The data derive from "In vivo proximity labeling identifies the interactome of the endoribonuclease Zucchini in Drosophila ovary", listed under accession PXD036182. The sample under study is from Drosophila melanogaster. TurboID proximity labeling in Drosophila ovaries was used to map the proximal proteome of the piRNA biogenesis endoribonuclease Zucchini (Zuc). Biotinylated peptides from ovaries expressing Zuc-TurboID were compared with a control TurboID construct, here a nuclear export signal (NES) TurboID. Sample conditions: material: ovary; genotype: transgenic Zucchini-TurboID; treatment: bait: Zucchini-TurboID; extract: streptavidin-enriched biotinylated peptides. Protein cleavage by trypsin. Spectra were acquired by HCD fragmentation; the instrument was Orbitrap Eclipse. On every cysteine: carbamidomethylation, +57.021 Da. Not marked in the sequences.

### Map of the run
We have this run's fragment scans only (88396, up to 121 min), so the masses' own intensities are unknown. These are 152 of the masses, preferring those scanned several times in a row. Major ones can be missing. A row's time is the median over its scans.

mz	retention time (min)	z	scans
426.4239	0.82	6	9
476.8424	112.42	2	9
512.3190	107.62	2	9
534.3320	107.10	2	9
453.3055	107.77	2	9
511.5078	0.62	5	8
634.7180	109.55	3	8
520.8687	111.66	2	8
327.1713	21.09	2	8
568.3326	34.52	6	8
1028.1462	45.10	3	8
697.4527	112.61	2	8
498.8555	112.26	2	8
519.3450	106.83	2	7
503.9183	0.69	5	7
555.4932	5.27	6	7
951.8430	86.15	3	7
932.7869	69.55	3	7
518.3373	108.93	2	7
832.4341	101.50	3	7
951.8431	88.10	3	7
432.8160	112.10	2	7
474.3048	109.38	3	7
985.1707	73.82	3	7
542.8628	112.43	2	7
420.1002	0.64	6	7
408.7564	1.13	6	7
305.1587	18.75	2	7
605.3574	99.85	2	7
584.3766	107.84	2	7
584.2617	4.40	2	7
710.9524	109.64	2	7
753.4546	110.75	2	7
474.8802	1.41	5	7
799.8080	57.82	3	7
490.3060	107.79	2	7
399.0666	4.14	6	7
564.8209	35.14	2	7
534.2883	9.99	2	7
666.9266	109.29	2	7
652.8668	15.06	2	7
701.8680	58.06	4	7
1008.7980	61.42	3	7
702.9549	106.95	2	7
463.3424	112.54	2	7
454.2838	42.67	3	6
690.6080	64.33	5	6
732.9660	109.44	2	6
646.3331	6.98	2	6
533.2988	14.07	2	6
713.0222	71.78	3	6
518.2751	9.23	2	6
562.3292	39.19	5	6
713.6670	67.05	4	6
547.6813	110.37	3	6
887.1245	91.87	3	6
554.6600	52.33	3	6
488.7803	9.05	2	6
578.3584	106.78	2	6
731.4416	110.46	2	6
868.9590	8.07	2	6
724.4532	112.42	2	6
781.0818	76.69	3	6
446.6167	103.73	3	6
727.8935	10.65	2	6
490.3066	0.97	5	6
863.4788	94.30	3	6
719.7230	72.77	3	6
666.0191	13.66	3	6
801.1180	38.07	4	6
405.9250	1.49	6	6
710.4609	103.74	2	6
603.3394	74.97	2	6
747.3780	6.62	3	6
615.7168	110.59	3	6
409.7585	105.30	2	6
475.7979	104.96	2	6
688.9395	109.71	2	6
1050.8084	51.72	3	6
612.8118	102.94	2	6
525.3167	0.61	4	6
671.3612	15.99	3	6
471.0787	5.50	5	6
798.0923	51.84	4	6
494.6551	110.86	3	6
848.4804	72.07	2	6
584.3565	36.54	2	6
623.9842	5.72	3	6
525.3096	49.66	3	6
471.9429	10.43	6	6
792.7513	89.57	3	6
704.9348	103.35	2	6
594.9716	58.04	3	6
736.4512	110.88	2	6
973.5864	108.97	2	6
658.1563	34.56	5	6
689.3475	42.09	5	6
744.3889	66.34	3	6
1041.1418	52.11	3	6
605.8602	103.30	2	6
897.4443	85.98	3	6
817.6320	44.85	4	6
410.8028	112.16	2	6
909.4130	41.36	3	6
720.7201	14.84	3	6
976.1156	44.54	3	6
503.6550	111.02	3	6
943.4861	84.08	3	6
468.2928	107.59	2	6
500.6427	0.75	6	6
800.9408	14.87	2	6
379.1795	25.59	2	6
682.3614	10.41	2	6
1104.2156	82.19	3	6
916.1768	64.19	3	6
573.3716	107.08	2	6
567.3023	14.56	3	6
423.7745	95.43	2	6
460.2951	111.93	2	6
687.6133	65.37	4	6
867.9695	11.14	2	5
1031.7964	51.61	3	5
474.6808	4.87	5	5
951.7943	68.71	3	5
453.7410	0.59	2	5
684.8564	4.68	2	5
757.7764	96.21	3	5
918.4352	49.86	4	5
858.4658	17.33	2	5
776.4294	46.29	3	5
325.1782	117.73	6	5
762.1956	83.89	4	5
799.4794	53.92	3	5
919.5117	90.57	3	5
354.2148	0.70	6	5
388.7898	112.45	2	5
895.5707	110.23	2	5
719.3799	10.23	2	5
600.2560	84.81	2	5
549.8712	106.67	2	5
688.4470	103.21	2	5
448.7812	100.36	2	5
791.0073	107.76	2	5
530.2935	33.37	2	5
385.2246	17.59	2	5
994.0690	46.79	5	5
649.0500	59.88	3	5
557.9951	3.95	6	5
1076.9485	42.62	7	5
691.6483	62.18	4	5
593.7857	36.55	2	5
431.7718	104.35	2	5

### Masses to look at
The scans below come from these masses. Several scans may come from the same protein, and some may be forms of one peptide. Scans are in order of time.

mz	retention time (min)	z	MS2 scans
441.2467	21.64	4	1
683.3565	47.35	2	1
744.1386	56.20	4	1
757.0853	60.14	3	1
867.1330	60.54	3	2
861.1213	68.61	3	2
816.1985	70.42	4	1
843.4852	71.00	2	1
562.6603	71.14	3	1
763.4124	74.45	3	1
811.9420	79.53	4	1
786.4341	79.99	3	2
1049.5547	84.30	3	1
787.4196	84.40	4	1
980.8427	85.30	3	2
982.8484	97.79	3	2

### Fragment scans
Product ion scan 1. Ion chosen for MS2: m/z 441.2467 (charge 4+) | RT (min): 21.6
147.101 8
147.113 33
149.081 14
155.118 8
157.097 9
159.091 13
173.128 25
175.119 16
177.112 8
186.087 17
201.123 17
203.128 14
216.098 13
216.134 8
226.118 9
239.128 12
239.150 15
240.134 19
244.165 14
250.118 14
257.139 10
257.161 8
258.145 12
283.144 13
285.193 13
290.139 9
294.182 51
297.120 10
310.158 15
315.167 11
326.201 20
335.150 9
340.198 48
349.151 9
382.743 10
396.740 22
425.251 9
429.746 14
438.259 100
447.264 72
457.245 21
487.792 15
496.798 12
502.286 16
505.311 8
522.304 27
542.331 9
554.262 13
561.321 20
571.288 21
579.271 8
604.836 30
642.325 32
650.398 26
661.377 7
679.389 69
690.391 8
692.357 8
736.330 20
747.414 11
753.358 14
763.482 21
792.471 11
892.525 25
Labelled peaks: y1 = 147.113; internal GV = 157.097; internal TV-CO = 173.128; internal AN = 186.087; internal TV = 201.123; internal VGT-H2O = 240.134; internal VGT = 258.145; b3 = 285.193; y2 = 294.182; b7^2 = 340.198; internal ANY = 349.151; b8^2 = 396.740; b9-H2O^2 = 438.259; b9^2 = 447.264; y3 = 457.245; b10-H2O^2 = 487.792; b10^2 = 496.798; b6 = 542.331; y4-NH3 = 554.262; y4 = 571.288; y5 = 642.325; b7-H2O = 661.377; b7 = 679.389; y6-NH3 = 753.358; b8 = 792.471
Top hit: KGVVGTHITVQANYFK
Assignment confidence: 99%
Source protein: Protein aubergine (aub, O76922)

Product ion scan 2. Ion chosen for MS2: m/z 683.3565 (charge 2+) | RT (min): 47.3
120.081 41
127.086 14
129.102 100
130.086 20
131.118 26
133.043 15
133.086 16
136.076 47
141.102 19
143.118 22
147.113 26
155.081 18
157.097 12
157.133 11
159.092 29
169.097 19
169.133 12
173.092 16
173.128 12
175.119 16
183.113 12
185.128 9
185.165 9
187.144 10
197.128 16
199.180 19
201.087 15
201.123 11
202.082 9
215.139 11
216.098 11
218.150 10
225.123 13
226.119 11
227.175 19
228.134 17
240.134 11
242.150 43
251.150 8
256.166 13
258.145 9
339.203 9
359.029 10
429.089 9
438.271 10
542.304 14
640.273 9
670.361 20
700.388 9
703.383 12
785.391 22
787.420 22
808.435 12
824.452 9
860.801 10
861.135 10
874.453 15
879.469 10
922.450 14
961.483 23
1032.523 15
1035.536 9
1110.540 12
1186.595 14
Labelled peaks: immonium F = 120.081; a2 = 129.102; y1-NH3 = 130.086; immonium C(cam) = 133.043; y1 = 147.113; b2 = 157.097; immonium W = 159.092; b3 = 256.166; y7 = 808.435; y8 = 879.469; y10 = 1110.540
Top hit: GVVACAALFWSGK
Assignment confidence: 90%
Source protein: RE65032p (Q6AWP5)

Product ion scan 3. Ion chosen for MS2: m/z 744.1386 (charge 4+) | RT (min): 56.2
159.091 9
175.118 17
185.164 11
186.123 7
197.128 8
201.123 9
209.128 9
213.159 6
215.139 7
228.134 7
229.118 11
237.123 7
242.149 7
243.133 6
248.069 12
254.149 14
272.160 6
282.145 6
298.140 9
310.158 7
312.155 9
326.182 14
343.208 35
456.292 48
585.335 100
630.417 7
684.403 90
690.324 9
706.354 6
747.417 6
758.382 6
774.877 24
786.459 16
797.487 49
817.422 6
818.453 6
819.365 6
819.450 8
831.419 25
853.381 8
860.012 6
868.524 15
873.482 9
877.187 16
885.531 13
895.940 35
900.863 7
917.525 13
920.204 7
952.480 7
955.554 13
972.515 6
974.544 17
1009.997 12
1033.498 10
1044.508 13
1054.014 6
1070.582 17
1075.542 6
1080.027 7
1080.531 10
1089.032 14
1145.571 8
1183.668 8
Labelled peaks: immonium W = 159.091; y1 = 175.118; internal LV-CO = 185.164; internal TL-H2O = 197.128; internal VE-CO = 201.123; internal LV = 213.159; internal TL = 215.139; internal NI = 228.134; internal VE = 229.118; internal IE = 243.133; b2 = 248.069; internal SAL-H2O = 254.149; internal SAL = 272.160; y3-NH3 = 326.182; y3 = 343.208; y4 = 456.292; y5 = 585.335; y6 = 684.403; b6 = 690.324; b13^2 = 774.877; y7 = 797.487; b7 = 819.365; b14^2 = 831.419; y8 = 868.524; b15^2 = 895.940; b16^2 = 952.480; y9 = 955.554; b17^2 = 1009.997; b9 = 1033.498; b18-H2O^2 = 1044.508; y10 = 1070.582; b19-H2O^2 = 1080.027; b19-H2O^2 13C = 1080.531; b19^2 = 1089.032; b20^2 = 1145.571; y11 = 1183.668
Top hit: SCKQSVETLKSWNIELDSALVEIPAR
Assignment confidence: 99%
Source protein: Protein aubergine (aub, O76922)

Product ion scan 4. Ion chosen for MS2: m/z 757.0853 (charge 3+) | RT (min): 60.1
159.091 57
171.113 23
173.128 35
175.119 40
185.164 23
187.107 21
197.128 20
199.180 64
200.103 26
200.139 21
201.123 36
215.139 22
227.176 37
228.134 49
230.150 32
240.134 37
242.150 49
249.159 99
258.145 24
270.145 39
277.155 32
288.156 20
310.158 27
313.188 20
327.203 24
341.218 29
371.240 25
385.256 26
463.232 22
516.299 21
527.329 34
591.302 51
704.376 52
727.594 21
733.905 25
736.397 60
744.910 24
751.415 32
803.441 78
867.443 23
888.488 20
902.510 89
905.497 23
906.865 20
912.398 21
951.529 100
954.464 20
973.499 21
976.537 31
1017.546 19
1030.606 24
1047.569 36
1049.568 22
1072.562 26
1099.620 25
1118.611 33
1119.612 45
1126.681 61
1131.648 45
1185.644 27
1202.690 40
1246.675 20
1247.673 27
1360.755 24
Labelled peaks: y2-H2O = 200.139; y2-NH3 = 201.123; internal KPT = 327.203; internal VIQ = 341.218; y4 = 463.232; y6 = 704.376; b14^2 = 733.905; b7 = 736.397; p-NH3^3 = 751.415; y7 = 803.441; b8 = 867.443; y8 = 902.510; y18^2 = 951.529; b9 = 954.464; b19-H2O^2 = 1017.546; y9 = 1030.606; y10 = 1131.648; y11 = 1202.690
Top hit: (pyro)-QQKPTGLMSIATKVVIQMNAK
Assignment confidence: 99%
Source protein: Protein aubergine (aub, O76922)

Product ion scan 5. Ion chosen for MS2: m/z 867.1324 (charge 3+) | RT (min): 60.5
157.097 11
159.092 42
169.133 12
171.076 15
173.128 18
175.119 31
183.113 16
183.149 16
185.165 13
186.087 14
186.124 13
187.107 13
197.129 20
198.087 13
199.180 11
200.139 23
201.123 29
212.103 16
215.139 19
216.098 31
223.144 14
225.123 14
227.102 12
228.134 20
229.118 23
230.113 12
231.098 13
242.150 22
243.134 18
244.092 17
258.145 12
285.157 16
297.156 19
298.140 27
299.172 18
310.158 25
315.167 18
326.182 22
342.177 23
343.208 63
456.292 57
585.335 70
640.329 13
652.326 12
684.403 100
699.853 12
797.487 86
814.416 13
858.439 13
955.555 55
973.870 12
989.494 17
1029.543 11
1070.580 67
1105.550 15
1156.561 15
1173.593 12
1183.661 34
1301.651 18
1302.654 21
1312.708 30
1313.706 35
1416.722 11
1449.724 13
Labelled peaks: immonium W = 159.092; y1 = 175.119; internal SV = 187.107; internal TL-H2O = 197.129; b2-H2O = 198.087; internal NI-CO = 200.139; internal VE-CO = 201.123; internal TL = 215.139; b2 = 216.098; internal IE-H2O = 225.123; internal NI = 228.134; internal VE = 229.118; internal ET = 231.098; internal IE = 243.134; b3-H2O = 297.156; b3-NH3 = 298.140; b3 = 315.167; y3-NH3 = 326.182; y3 = 343.208; y4 = 456.292; y5 = 585.335; b6-H2O = 640.329; y6 = 684.403; b12-NH3^2 = 699.853; y7 = 797.487; y9 = 955.555; y10 = 1070.580; b10-NH3 = 1156.561; b10 = 1173.593; y11 = 1183.661; y12 = 1312.708; y12 13C = 1313.706
Top hit: QSVETLKSWNIELDSALVEIPAR picked at isotope +1
Assignment confidence: 99%
Source protein: Protein aubergine (aub, O76922)

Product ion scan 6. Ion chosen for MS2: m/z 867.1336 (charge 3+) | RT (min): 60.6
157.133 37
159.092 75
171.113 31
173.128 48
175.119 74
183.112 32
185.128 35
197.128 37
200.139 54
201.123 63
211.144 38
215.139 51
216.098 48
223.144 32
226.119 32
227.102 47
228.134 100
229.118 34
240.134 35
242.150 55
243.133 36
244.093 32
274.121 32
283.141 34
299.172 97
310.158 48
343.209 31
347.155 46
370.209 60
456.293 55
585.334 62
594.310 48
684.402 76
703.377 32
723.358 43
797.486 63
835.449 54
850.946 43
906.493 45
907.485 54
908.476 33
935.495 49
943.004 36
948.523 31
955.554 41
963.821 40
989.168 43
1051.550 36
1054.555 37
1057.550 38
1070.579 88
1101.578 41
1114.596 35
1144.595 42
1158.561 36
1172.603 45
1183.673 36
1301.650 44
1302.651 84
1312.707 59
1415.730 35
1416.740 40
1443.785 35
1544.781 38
Labelled peaks: immonium W = 159.092; y1 = 175.119; b2 = 216.098; y3 = 343.209; y4 = 456.293; y5 = 585.334; y6 = 684.402; y7 = 797.486; y9 = 955.554; y10 = 1070.579; y11 = 1183.673; y12 = 1312.707
Top hit: QSVETLKSWNIELDSALVEIPAR picked at isotope +1
Assignment confidence: 99%
Source protein: Protein aubergine (aub, O76922)

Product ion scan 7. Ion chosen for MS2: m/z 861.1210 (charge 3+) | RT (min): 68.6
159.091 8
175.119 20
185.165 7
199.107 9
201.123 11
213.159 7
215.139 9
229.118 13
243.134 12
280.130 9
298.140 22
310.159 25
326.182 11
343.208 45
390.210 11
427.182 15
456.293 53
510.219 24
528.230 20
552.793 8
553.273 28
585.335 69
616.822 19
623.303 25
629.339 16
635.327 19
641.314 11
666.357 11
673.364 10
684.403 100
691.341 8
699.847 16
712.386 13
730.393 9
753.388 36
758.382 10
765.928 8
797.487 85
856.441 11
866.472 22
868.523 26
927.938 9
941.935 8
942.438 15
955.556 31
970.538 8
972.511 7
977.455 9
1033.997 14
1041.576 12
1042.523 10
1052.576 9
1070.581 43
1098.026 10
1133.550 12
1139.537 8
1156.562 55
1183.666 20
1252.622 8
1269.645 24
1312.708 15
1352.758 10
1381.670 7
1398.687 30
Relative to scan 3, the neutral mass is about 392.18 Da lighter. The peaks in common include that scan's y4, y5, y6, y7, y8, y9, y10 and y11. Moved by the same mass, divided by the ion's charge: that scan's b6 to 298.140 (b3 here), b7 to 427.182 (b4 here), b9 to 641.314 (b6 here), b14^2 to 635.327 (b11^2 here), b15^2 to 699.847 (b12^2 here).
Labelled peaks: immonium W = 159.091; y1 = 175.119; internal LV-CO = 185.165; internal VE-CO = 201.123; internal LV = 213.159; internal TL = 215.139; internal VE = 229.118; internal IE = 243.134; b3-H2O = 280.130; b3 = 298.140; y3-NH3 = 326.182; y3 = 343.208; b4 = 427.182; y4 = 456.293; b5-H2O = 510.219; b5 = 528.230; y5 = 585.335; b6-H2O = 623.303; b11^2 = 635.327; b6 = 641.314; y6 = 684.403; b12-NH3^2 = 691.341; b12^2 = 699.847; y7 = 797.487; b8 = 856.441; y8 = 868.523; y9 = 955.556; b9 = 1042.523; y10-H2O = 1052.576; y10 = 1070.581; b10-NH3 = 1139.537; b10 = 1156.562; y11 = 1183.666; b11-NH3 = 1252.622; b11 = 1269.645; y12 = 1312.708; b12-NH3 = 1381.670; b12 = 1398.687
Top hit: (pyro)-QSVETLKSWNIELDSALVEIPAR
Assignment confidence: 99%
Source protein: Protein aubergine (aub, O76922)

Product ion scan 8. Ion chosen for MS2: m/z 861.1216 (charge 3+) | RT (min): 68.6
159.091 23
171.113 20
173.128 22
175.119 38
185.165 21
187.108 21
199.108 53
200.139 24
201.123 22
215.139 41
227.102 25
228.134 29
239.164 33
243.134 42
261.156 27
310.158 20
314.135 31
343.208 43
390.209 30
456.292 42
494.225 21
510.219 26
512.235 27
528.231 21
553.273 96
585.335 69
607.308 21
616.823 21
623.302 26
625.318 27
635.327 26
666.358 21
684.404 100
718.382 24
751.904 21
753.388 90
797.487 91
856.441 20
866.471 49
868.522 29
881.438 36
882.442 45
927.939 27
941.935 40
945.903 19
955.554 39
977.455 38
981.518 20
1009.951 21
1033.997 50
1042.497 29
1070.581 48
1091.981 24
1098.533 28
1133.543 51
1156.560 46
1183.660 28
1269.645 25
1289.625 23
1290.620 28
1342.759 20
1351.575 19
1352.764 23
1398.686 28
The same precursor as scan 7 and at about the same time. The peaks in common include scan 7's y4, y5, y6, y7, y8, y9, y10 and y11.
Labelled peaks: immonium W = 159.091; y1 = 175.119; y3 = 343.208; y4 = 456.292; b5-H2O = 510.219; b5 = 528.231; y5 = 585.335; b6-H2O = 623.302; b11^2 = 635.327; y6 = 684.404; y7 = 797.487; b8 = 856.441; y8 = 868.522; y9 = 955.554; y10 = 1070.581; b10 = 1156.560; y11 = 1183.660; b11 = 1269.645; b12 = 1398.686
Top hit: (pyro)-QSVETLKSWNIELDSALVEIPAR
Assignment confidence: 99%
Source protein: Protein aubergine (aub, O76922)

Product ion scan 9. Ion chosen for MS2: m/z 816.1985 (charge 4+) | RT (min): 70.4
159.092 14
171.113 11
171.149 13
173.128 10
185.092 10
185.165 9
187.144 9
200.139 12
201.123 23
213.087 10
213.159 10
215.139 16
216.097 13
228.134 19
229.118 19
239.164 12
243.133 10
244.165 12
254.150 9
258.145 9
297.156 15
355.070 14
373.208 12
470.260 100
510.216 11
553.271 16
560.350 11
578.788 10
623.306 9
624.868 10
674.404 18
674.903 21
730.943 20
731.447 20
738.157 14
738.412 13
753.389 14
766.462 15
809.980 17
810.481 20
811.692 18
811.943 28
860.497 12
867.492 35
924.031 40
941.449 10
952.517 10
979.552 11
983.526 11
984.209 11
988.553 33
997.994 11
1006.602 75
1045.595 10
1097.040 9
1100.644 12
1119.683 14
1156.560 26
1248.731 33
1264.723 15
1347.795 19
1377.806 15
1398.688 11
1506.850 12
Labelled peaks: immonium W = 159.092; internal LV-CO = 185.165; internal TL-CO = 187.144; internal NI-CO = 200.139; internal VE-CO = 201.123; internal LV = 213.159; internal TL = 215.139; b2 = 216.097; internal NI = 228.134; internal VE = 229.118; internal IE = 243.133; y2-H2O = 258.145; b3-H2O = 297.156; y3 = 373.208; y4 = 470.260; y10^2 = 560.350; b10-NH3^2 = 578.788; y11^2 = 624.868; y12^2 = 674.404; y12^2 13C = 674.903; y13^2 = 730.943; y13^2 13C = 731.447; y14^2 = 766.462; y15^2 = 809.980; y15^2 13C = 810.481; p-H2O^4 = 811.692; p-NH3^4 = 811.943; y16^2 = 867.492; y17^2 = 924.031; y18-H2O^2 = 979.552; y18^2 = 988.553; y9 = 1006.602; y10 = 1119.683; b10-NH3 = 1156.560; y11 = 1248.731; y12 = 1347.795; b12-NH3 = 1398.688
Top hit: QSVETLKSWNIELDSALVEIPARVLPPEK
Assignment confidence: 90%
Source protein: Protein aubergine (aub, O76922)

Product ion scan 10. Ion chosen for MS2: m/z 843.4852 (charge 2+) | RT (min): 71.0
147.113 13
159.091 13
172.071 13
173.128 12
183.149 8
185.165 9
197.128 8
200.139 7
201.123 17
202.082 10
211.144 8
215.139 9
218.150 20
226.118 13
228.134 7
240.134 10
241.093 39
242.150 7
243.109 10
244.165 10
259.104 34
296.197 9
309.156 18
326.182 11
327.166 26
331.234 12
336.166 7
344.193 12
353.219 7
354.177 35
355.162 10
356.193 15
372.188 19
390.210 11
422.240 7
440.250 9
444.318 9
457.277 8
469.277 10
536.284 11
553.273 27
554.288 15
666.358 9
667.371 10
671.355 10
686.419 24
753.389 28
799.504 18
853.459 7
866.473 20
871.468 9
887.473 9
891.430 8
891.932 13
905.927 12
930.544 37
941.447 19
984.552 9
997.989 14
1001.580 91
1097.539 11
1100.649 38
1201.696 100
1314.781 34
Labelled peaks: y1 = 147.113; b2 = 172.071; internal IT-H2O = 197.128; y2-H2O = 200.139; y2-NH3 = 201.123; internal NS = 202.082; internal IT = 215.139; y2 = 218.150; internal LN = 228.134; b3-H2O = 241.093; internal QL = 242.150; internal NQ = 243.109; b3 = 259.104; y3 = 331.234; a4 = 344.193; b4-H2O = 354.177; b4-NH3 = 355.162; internal LNQ = 356.193; b4 = 372.188; y4 = 444.318; internal LNQL = 469.277; b7-H2O = 667.371; y6 = 686.419; y7 = 799.504; b9 = 887.473; y8 = 930.544; y9-NH3 = 984.552; y9 = 1001.580; y10 = 1100.649; y11 = 1201.696; y12 = 1314.781
Top hit: GNSLITVAMLNQLIAK
Assignment confidence: 99%
Source protein: RE65032p (Q6AWP5)

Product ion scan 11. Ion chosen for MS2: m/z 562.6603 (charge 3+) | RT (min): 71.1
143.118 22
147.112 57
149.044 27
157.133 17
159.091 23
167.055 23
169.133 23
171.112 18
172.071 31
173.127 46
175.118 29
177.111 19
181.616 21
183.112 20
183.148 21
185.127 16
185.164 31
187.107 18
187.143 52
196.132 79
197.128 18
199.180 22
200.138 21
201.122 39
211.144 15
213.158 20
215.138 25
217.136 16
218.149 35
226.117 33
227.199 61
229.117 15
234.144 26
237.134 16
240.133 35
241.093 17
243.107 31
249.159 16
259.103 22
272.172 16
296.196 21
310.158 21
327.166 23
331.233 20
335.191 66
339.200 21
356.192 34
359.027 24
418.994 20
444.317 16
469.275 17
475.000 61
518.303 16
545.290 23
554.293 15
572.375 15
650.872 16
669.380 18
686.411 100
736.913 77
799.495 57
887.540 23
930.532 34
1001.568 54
The same neutral mass as scan 10, at another charge and at about the same time. Recurring here: that scan's y1, y2, y3, y4, y6, y7, y8 and y9.
Labelled peaks: y1 = 147.112; b2 = 172.071; y2-H2O = 200.138; y2-NH3 = 201.122; y2 = 218.149; b3-H2O = 241.093; b3 = 259.103; y3 = 331.233; internal LNQ = 356.192; y4 = 444.317; internal LNQL = 469.275; y5 = 572.375; y6-NH3 = 669.380; y6 = 686.411; y7 = 799.495; y8 = 930.532; y9 = 1001.568
Top hit: GNSLITVAMLNQLIAK
Assignment confidence: 99%
Source protein: RE65032p (Q6AWP5)

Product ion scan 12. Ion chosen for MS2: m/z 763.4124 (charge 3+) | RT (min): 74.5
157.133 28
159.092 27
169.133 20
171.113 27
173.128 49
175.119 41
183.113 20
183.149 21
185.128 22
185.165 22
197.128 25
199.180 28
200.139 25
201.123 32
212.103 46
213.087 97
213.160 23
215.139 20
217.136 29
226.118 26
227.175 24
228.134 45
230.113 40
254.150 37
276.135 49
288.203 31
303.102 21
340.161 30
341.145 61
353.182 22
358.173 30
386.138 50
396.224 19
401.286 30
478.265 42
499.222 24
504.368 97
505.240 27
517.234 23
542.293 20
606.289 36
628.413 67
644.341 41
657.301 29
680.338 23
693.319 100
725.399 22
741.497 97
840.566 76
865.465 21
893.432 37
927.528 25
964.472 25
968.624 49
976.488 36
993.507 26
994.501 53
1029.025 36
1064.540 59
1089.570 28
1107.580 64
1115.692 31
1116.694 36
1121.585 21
Labelled peaks: b2 = 171.113; y1 = 175.119; a3 = 200.139; b3 = 228.134; y2 = 288.203; b5-H2O = 396.224; y3 = 401.286; b6 = 542.293; y5 = 628.413; y6 = 741.497; y7 = 840.566; y15-NH3^2 = 865.465; y8 = 968.624; y9 = 1115.692; y9 13C = 1116.694
Top hit: AVGSVQSTDAEQFQVLNLILR
Assignment confidence: 99%
Source protein: Protein aubergine (aub, O76922)

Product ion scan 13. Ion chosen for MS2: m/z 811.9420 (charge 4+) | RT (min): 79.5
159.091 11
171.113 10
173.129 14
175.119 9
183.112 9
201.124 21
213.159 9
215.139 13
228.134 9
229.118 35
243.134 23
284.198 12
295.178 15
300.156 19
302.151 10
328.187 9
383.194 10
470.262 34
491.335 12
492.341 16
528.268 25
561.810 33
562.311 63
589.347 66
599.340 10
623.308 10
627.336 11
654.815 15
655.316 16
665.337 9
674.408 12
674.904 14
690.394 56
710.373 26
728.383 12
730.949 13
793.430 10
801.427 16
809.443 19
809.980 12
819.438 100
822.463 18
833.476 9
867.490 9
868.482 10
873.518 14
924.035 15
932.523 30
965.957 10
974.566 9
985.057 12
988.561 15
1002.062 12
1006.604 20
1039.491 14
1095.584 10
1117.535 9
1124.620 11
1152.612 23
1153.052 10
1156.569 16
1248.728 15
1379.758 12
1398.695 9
Compared with scan 9, the neutral mass is about 17.03 Da lighter. Shared peaks include that scan's y9, y11, y12^2, y13^2, y15^2, y16^2, y17^2 and y18^2.
Labelled peaks: immonium W = 159.091; y4 = 470.262; b6-H2O = 623.308; y12^2 = 674.408; y12^2 13C = 674.904; y13^2 = 730.949; y15^2 = 809.980; y16^2 = 867.490; y17^2 = 924.035; y18^2 = 988.561; y9 = 1006.604; b10 = 1156.569; y11 = 1248.728; b25-NH3^2 = 1379.758; b12 = 1398.695
Top hit: (pyro)-QSVETLKSWNIELDSALVEIPARVLPPEK
Assignment confidence: 90%
Source protein: Protein aubergine (aub, O76922)

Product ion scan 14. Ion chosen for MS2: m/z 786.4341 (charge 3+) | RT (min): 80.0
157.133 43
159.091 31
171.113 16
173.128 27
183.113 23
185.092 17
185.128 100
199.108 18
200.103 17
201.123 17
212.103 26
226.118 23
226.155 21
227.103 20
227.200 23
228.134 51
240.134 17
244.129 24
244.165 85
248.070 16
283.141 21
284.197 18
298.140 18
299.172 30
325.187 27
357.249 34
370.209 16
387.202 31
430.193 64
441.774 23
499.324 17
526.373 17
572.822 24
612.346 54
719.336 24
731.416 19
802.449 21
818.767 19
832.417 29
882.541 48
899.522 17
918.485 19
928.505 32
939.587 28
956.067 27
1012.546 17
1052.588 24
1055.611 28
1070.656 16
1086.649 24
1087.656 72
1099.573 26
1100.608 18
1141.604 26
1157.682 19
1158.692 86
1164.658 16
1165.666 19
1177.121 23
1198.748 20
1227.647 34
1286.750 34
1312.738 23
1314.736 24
Labelled peaks: b2 = 248.070; y16^2 = 899.522; y8-NH3 = 939.587; y17^2 = 956.067; y19^2 = 1055.611; y9 = 1070.656; y10 = 1198.748
Top hit: SCAQLETGVNVKNIIISLIER
Assignment confidence: 90%
Source protein: RE65032p (Q6AWP5)

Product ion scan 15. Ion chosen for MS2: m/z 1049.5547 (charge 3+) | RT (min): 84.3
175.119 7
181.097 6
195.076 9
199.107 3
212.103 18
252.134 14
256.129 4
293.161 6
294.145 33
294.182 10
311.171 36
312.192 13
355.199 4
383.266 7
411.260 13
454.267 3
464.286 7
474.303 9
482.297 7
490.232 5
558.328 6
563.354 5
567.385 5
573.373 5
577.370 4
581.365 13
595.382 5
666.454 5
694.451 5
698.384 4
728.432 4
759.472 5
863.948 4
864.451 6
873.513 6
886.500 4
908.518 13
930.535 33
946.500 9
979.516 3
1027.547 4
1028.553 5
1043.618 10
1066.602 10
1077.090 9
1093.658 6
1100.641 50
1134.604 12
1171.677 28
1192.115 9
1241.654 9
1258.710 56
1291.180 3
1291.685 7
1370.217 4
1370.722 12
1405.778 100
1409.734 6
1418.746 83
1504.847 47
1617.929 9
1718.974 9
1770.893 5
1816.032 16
Labelled peaks: y1 = 175.119; b2-NH3 = 195.076; b2 = 212.103; internal PGT = 256.129; b3-H2O = 293.161; b3-NH3 = 294.145; internal PVP = 294.182; b3 = 311.171; internal TLP = 312.192; internal VPGT = 355.199; internal PGTVV = 454.267; y14^2 = 863.948; y14^2 13C = 864.451; y17^2 = 1027.547; y9 = 1066.602; y18^2 = 1077.090; y19^2 = 1134.604; y20^2 = 1192.115; y21^2 = 1241.654; y22^2 = 1291.180; y22^2 13C = 1291.685; y24^2 = 1370.217; y25-H2O^2 = 1409.734; y25^2 = 1418.746
Top hit: NPVPGTVVDDVITLPERYDFFLVSQAVR
Assignment confidence: 90%
Source protein: Protein aubergine (aub, O76922)
Apparently also in the isolation window: LGIPTLVFSAGLGNSVVSVLR, charge 2, m/z 1050.12; its peaks: y4 = 474.303; b5 = 482.297; y5 = 573.373; b6 = 595.382; b7 = 694.451; y7 = 759.472; y8 = 873.513; y9 = 930.535; y10 = 1043.618; y11 = 1100.641; y12 = 1171.677; y13 = 1258.710; y14 = 1405.778; y15 = 1504.847; y16 = 1617.929; y17 = 1718.974; y18 = 1816.032

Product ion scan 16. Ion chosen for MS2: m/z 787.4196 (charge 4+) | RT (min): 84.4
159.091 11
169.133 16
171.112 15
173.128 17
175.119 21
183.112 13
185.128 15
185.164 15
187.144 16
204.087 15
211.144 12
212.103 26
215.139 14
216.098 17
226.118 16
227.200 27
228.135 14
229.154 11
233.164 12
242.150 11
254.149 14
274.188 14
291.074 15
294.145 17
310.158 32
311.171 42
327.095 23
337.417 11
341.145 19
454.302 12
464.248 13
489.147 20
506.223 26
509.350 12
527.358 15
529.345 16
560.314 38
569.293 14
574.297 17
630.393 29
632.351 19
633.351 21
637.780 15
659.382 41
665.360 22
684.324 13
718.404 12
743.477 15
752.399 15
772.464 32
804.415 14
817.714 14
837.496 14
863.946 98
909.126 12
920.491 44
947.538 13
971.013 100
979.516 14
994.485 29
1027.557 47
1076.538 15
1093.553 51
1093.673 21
The same neutral mass as scan 15, at another charge and at about the same time. Shared peaks include scan 15's b2, b3, y1, y14^2 and y17^2.
Labelled peaks: internal AV = 171.112; y1 = 175.119; internal IT-CO = 187.144; internal LP = 211.144; b2 = 212.103; internal IT = 215.139; internal SQ = 216.098; internal VPG = 254.149; y2 = 274.188; b3-NH3 = 294.145; b3 = 311.171; y5 = 560.314; internal PGTVVD = 569.293; y6 = 659.382; b7 = 665.360; y7 = 772.464; y14^2 = 863.946; y15^2 = 920.491; y16^2 = 971.013; b10 = 994.485; y17^2 = 1027.557; b11 = 1093.553
Top hit: NPVPGTVVDDVITLPERYDFFLVSQAVR
Assignment confidence: 90%
Source protein: Protein aubergine (aub, O76922)

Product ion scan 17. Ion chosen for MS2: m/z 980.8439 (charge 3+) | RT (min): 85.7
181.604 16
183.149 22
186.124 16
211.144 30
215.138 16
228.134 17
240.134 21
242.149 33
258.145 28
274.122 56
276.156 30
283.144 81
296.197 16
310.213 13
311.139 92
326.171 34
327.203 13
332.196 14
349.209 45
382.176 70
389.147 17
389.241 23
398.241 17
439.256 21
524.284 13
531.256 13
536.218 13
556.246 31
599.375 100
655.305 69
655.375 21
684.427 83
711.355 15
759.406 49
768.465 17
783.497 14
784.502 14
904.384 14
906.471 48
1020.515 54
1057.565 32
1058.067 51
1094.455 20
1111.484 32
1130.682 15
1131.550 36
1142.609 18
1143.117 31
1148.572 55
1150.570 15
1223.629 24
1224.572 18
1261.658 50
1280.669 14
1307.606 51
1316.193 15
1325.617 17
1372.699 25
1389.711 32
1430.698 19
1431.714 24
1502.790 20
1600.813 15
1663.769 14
Labelled peaks: y2-H2O = 258.145; b2 = 274.122; y2 = 276.156; internal CID = 389.147; y3 = 389.241; internal CIDF = 536.218; y5 = 599.375; y6 = 759.406; y7 = 906.471; y8 = 1020.515; b9-NH3 = 1094.455; b9 = 1111.484; y9-NH3 = 1131.550; y9 = 1148.572; b10 = 1224.572; y10 = 1261.658; b11-H2O = 1307.606; b11 = 1325.617; y11-NH3 = 1372.699; y11 = 1389.711; y12 = 1502.790
Top hit: ICIDFYNNALTIIQLQNFCPLLEK
Assignment confidence: 90%
Source protein: RE65032p (Q6AWP5)

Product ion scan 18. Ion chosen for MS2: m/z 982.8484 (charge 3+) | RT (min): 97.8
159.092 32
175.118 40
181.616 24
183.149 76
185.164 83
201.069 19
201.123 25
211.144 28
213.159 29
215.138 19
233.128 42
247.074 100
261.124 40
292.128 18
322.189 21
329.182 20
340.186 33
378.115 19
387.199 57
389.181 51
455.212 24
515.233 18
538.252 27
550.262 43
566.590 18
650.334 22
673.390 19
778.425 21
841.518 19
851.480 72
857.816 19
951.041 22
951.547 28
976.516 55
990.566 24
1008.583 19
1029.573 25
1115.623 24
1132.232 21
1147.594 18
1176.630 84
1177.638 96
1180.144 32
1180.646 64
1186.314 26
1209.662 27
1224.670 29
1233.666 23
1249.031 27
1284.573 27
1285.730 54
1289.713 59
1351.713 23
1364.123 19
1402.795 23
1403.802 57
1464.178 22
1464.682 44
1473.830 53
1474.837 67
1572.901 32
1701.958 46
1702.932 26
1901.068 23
Labelled peaks: y1 = 175.118; b2 = 247.074; internal SLQ = 329.182; internal PLE = 340.186; b3 = 378.115; y3 = 387.199; internal PLED = 455.212; y4 = 550.262; y17^2 = 951.041; y17^2 13C = 951.547; y8 = 976.516; y20^2 = 1115.623; y10 = 1176.630; y10 13C = 1177.638; y21^2 = 1180.144; y21^2 13C = 1180.646; y11 = 1289.713; y12 = 1402.795; y13 = 1473.830; y13 13C = 1474.837; y14 = 1572.901; y17 = 1901.068
Top hit: MDMPLEDTISLQVALLSLAQKVYPDR
Assignment confidence: 99%
Source protein: RE65032p (Q6AWP5)

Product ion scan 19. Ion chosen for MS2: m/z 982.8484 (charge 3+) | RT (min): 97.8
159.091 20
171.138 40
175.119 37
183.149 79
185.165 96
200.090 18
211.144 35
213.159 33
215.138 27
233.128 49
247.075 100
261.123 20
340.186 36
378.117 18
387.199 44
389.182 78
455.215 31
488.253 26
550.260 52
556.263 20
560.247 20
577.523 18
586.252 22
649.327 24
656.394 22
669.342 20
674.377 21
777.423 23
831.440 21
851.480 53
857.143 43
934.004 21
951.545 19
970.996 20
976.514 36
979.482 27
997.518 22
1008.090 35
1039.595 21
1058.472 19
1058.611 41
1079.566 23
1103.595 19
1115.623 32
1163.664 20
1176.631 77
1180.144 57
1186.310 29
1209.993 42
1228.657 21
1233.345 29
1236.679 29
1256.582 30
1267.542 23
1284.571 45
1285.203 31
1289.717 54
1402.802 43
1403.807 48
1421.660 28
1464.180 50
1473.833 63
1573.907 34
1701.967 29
The same precursor as scan 18 and at about the same time. Recurring here: scan 18's y4, y8, y10, y11, y12, y13, y20^2 and y21^2.
Labelled peaks: y1 = 175.119; b2 = 247.075; internal PLE = 340.186; b3 = 378.117; y3 = 387.199; internal PLED = 455.215; y4 = 550.260; internal PLEDT = 556.263; y5 = 649.327; internal PLEDTI = 669.342; y6 = 777.423; y23^3 = 857.143; y8 = 976.514; y20^2 = 1115.623; y10 = 1176.631; y21^2 = 1180.144; y22^2 = 1236.679; y23^2 = 1285.203; y11 = 1289.717; y12 = 1402.802; y12 13C = 1403.807; y13 = 1473.833
Top hit: MDMPLEDTISLQVALLSLAQKVYPDR
Assignment confidence: 99%
Source protein: RE65032p (Q6AWP5)

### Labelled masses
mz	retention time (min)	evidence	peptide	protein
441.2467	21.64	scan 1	KGVVGTHITVQANYFK	aub
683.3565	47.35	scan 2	GVVACAALFWSGK	RE65032p (Q6AWP5)
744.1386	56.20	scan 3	SCKQSVETLKSWNIELDSALVEIPAR	aub
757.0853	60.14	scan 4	(pyro)-QQKPTGLMSIATKVVIQMNAK	aub
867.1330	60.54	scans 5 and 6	QSVETLKSWNIELDSALVEIPAR picked at isotope +1	aub
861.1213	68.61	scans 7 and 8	(pyro)-QSVETLKSWNIELDSALVEIPAR	aub
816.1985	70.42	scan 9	QSVETLKSWNIELDSALVEIPARVLPPEK	aub
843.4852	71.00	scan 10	GNSLITVAMLNQLIAK	RE65032p (Q6AWP5)
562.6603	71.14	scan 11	GNSLITVAMLNQLIAK	RE65032p (Q6AWP5)
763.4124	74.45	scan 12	AVGSVQSTDAEQFQVLNLILR	aub
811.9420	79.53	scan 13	(pyro)-QSVETLKSWNIELDSALVEIPARVLPPEK	aub
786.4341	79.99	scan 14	SCAQLETGVNVKNIIISLIER	RE65032p (Q6AWP5)
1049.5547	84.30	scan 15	NPVPGTVVDDVITLPERYDFFLVSQAVR	aub
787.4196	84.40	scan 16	NPVPGTVVDDVITLPERYDFFLVSQAVR	aub
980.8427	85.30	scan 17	ICIDFYNNALTIIQLQNFCPLLEK	RE65032p (Q6AWP5)
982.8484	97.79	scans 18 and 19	MDMPLEDTISLQVALLSLAQKVYPDR	RE65032p (Q6AWP5)

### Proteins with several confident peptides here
- Scans 1, 3, 4, 5, 6, 7, 8, 9, 12, 13, 15 and 16: 7 peptides of Protein aubergine (aub, O76922). These scans cover residues 104-119, 200-220, 429-460, 595-615 and 763-790 of its 866 residues.
- Scans 2, 10, 11, 14, 17, 18 and 19: 5 peptides of RE65032p (Q6AWP5). These scans cover residues 317-337, 379-404, 443-466, 715-727 and 777-792 of its 841 residues.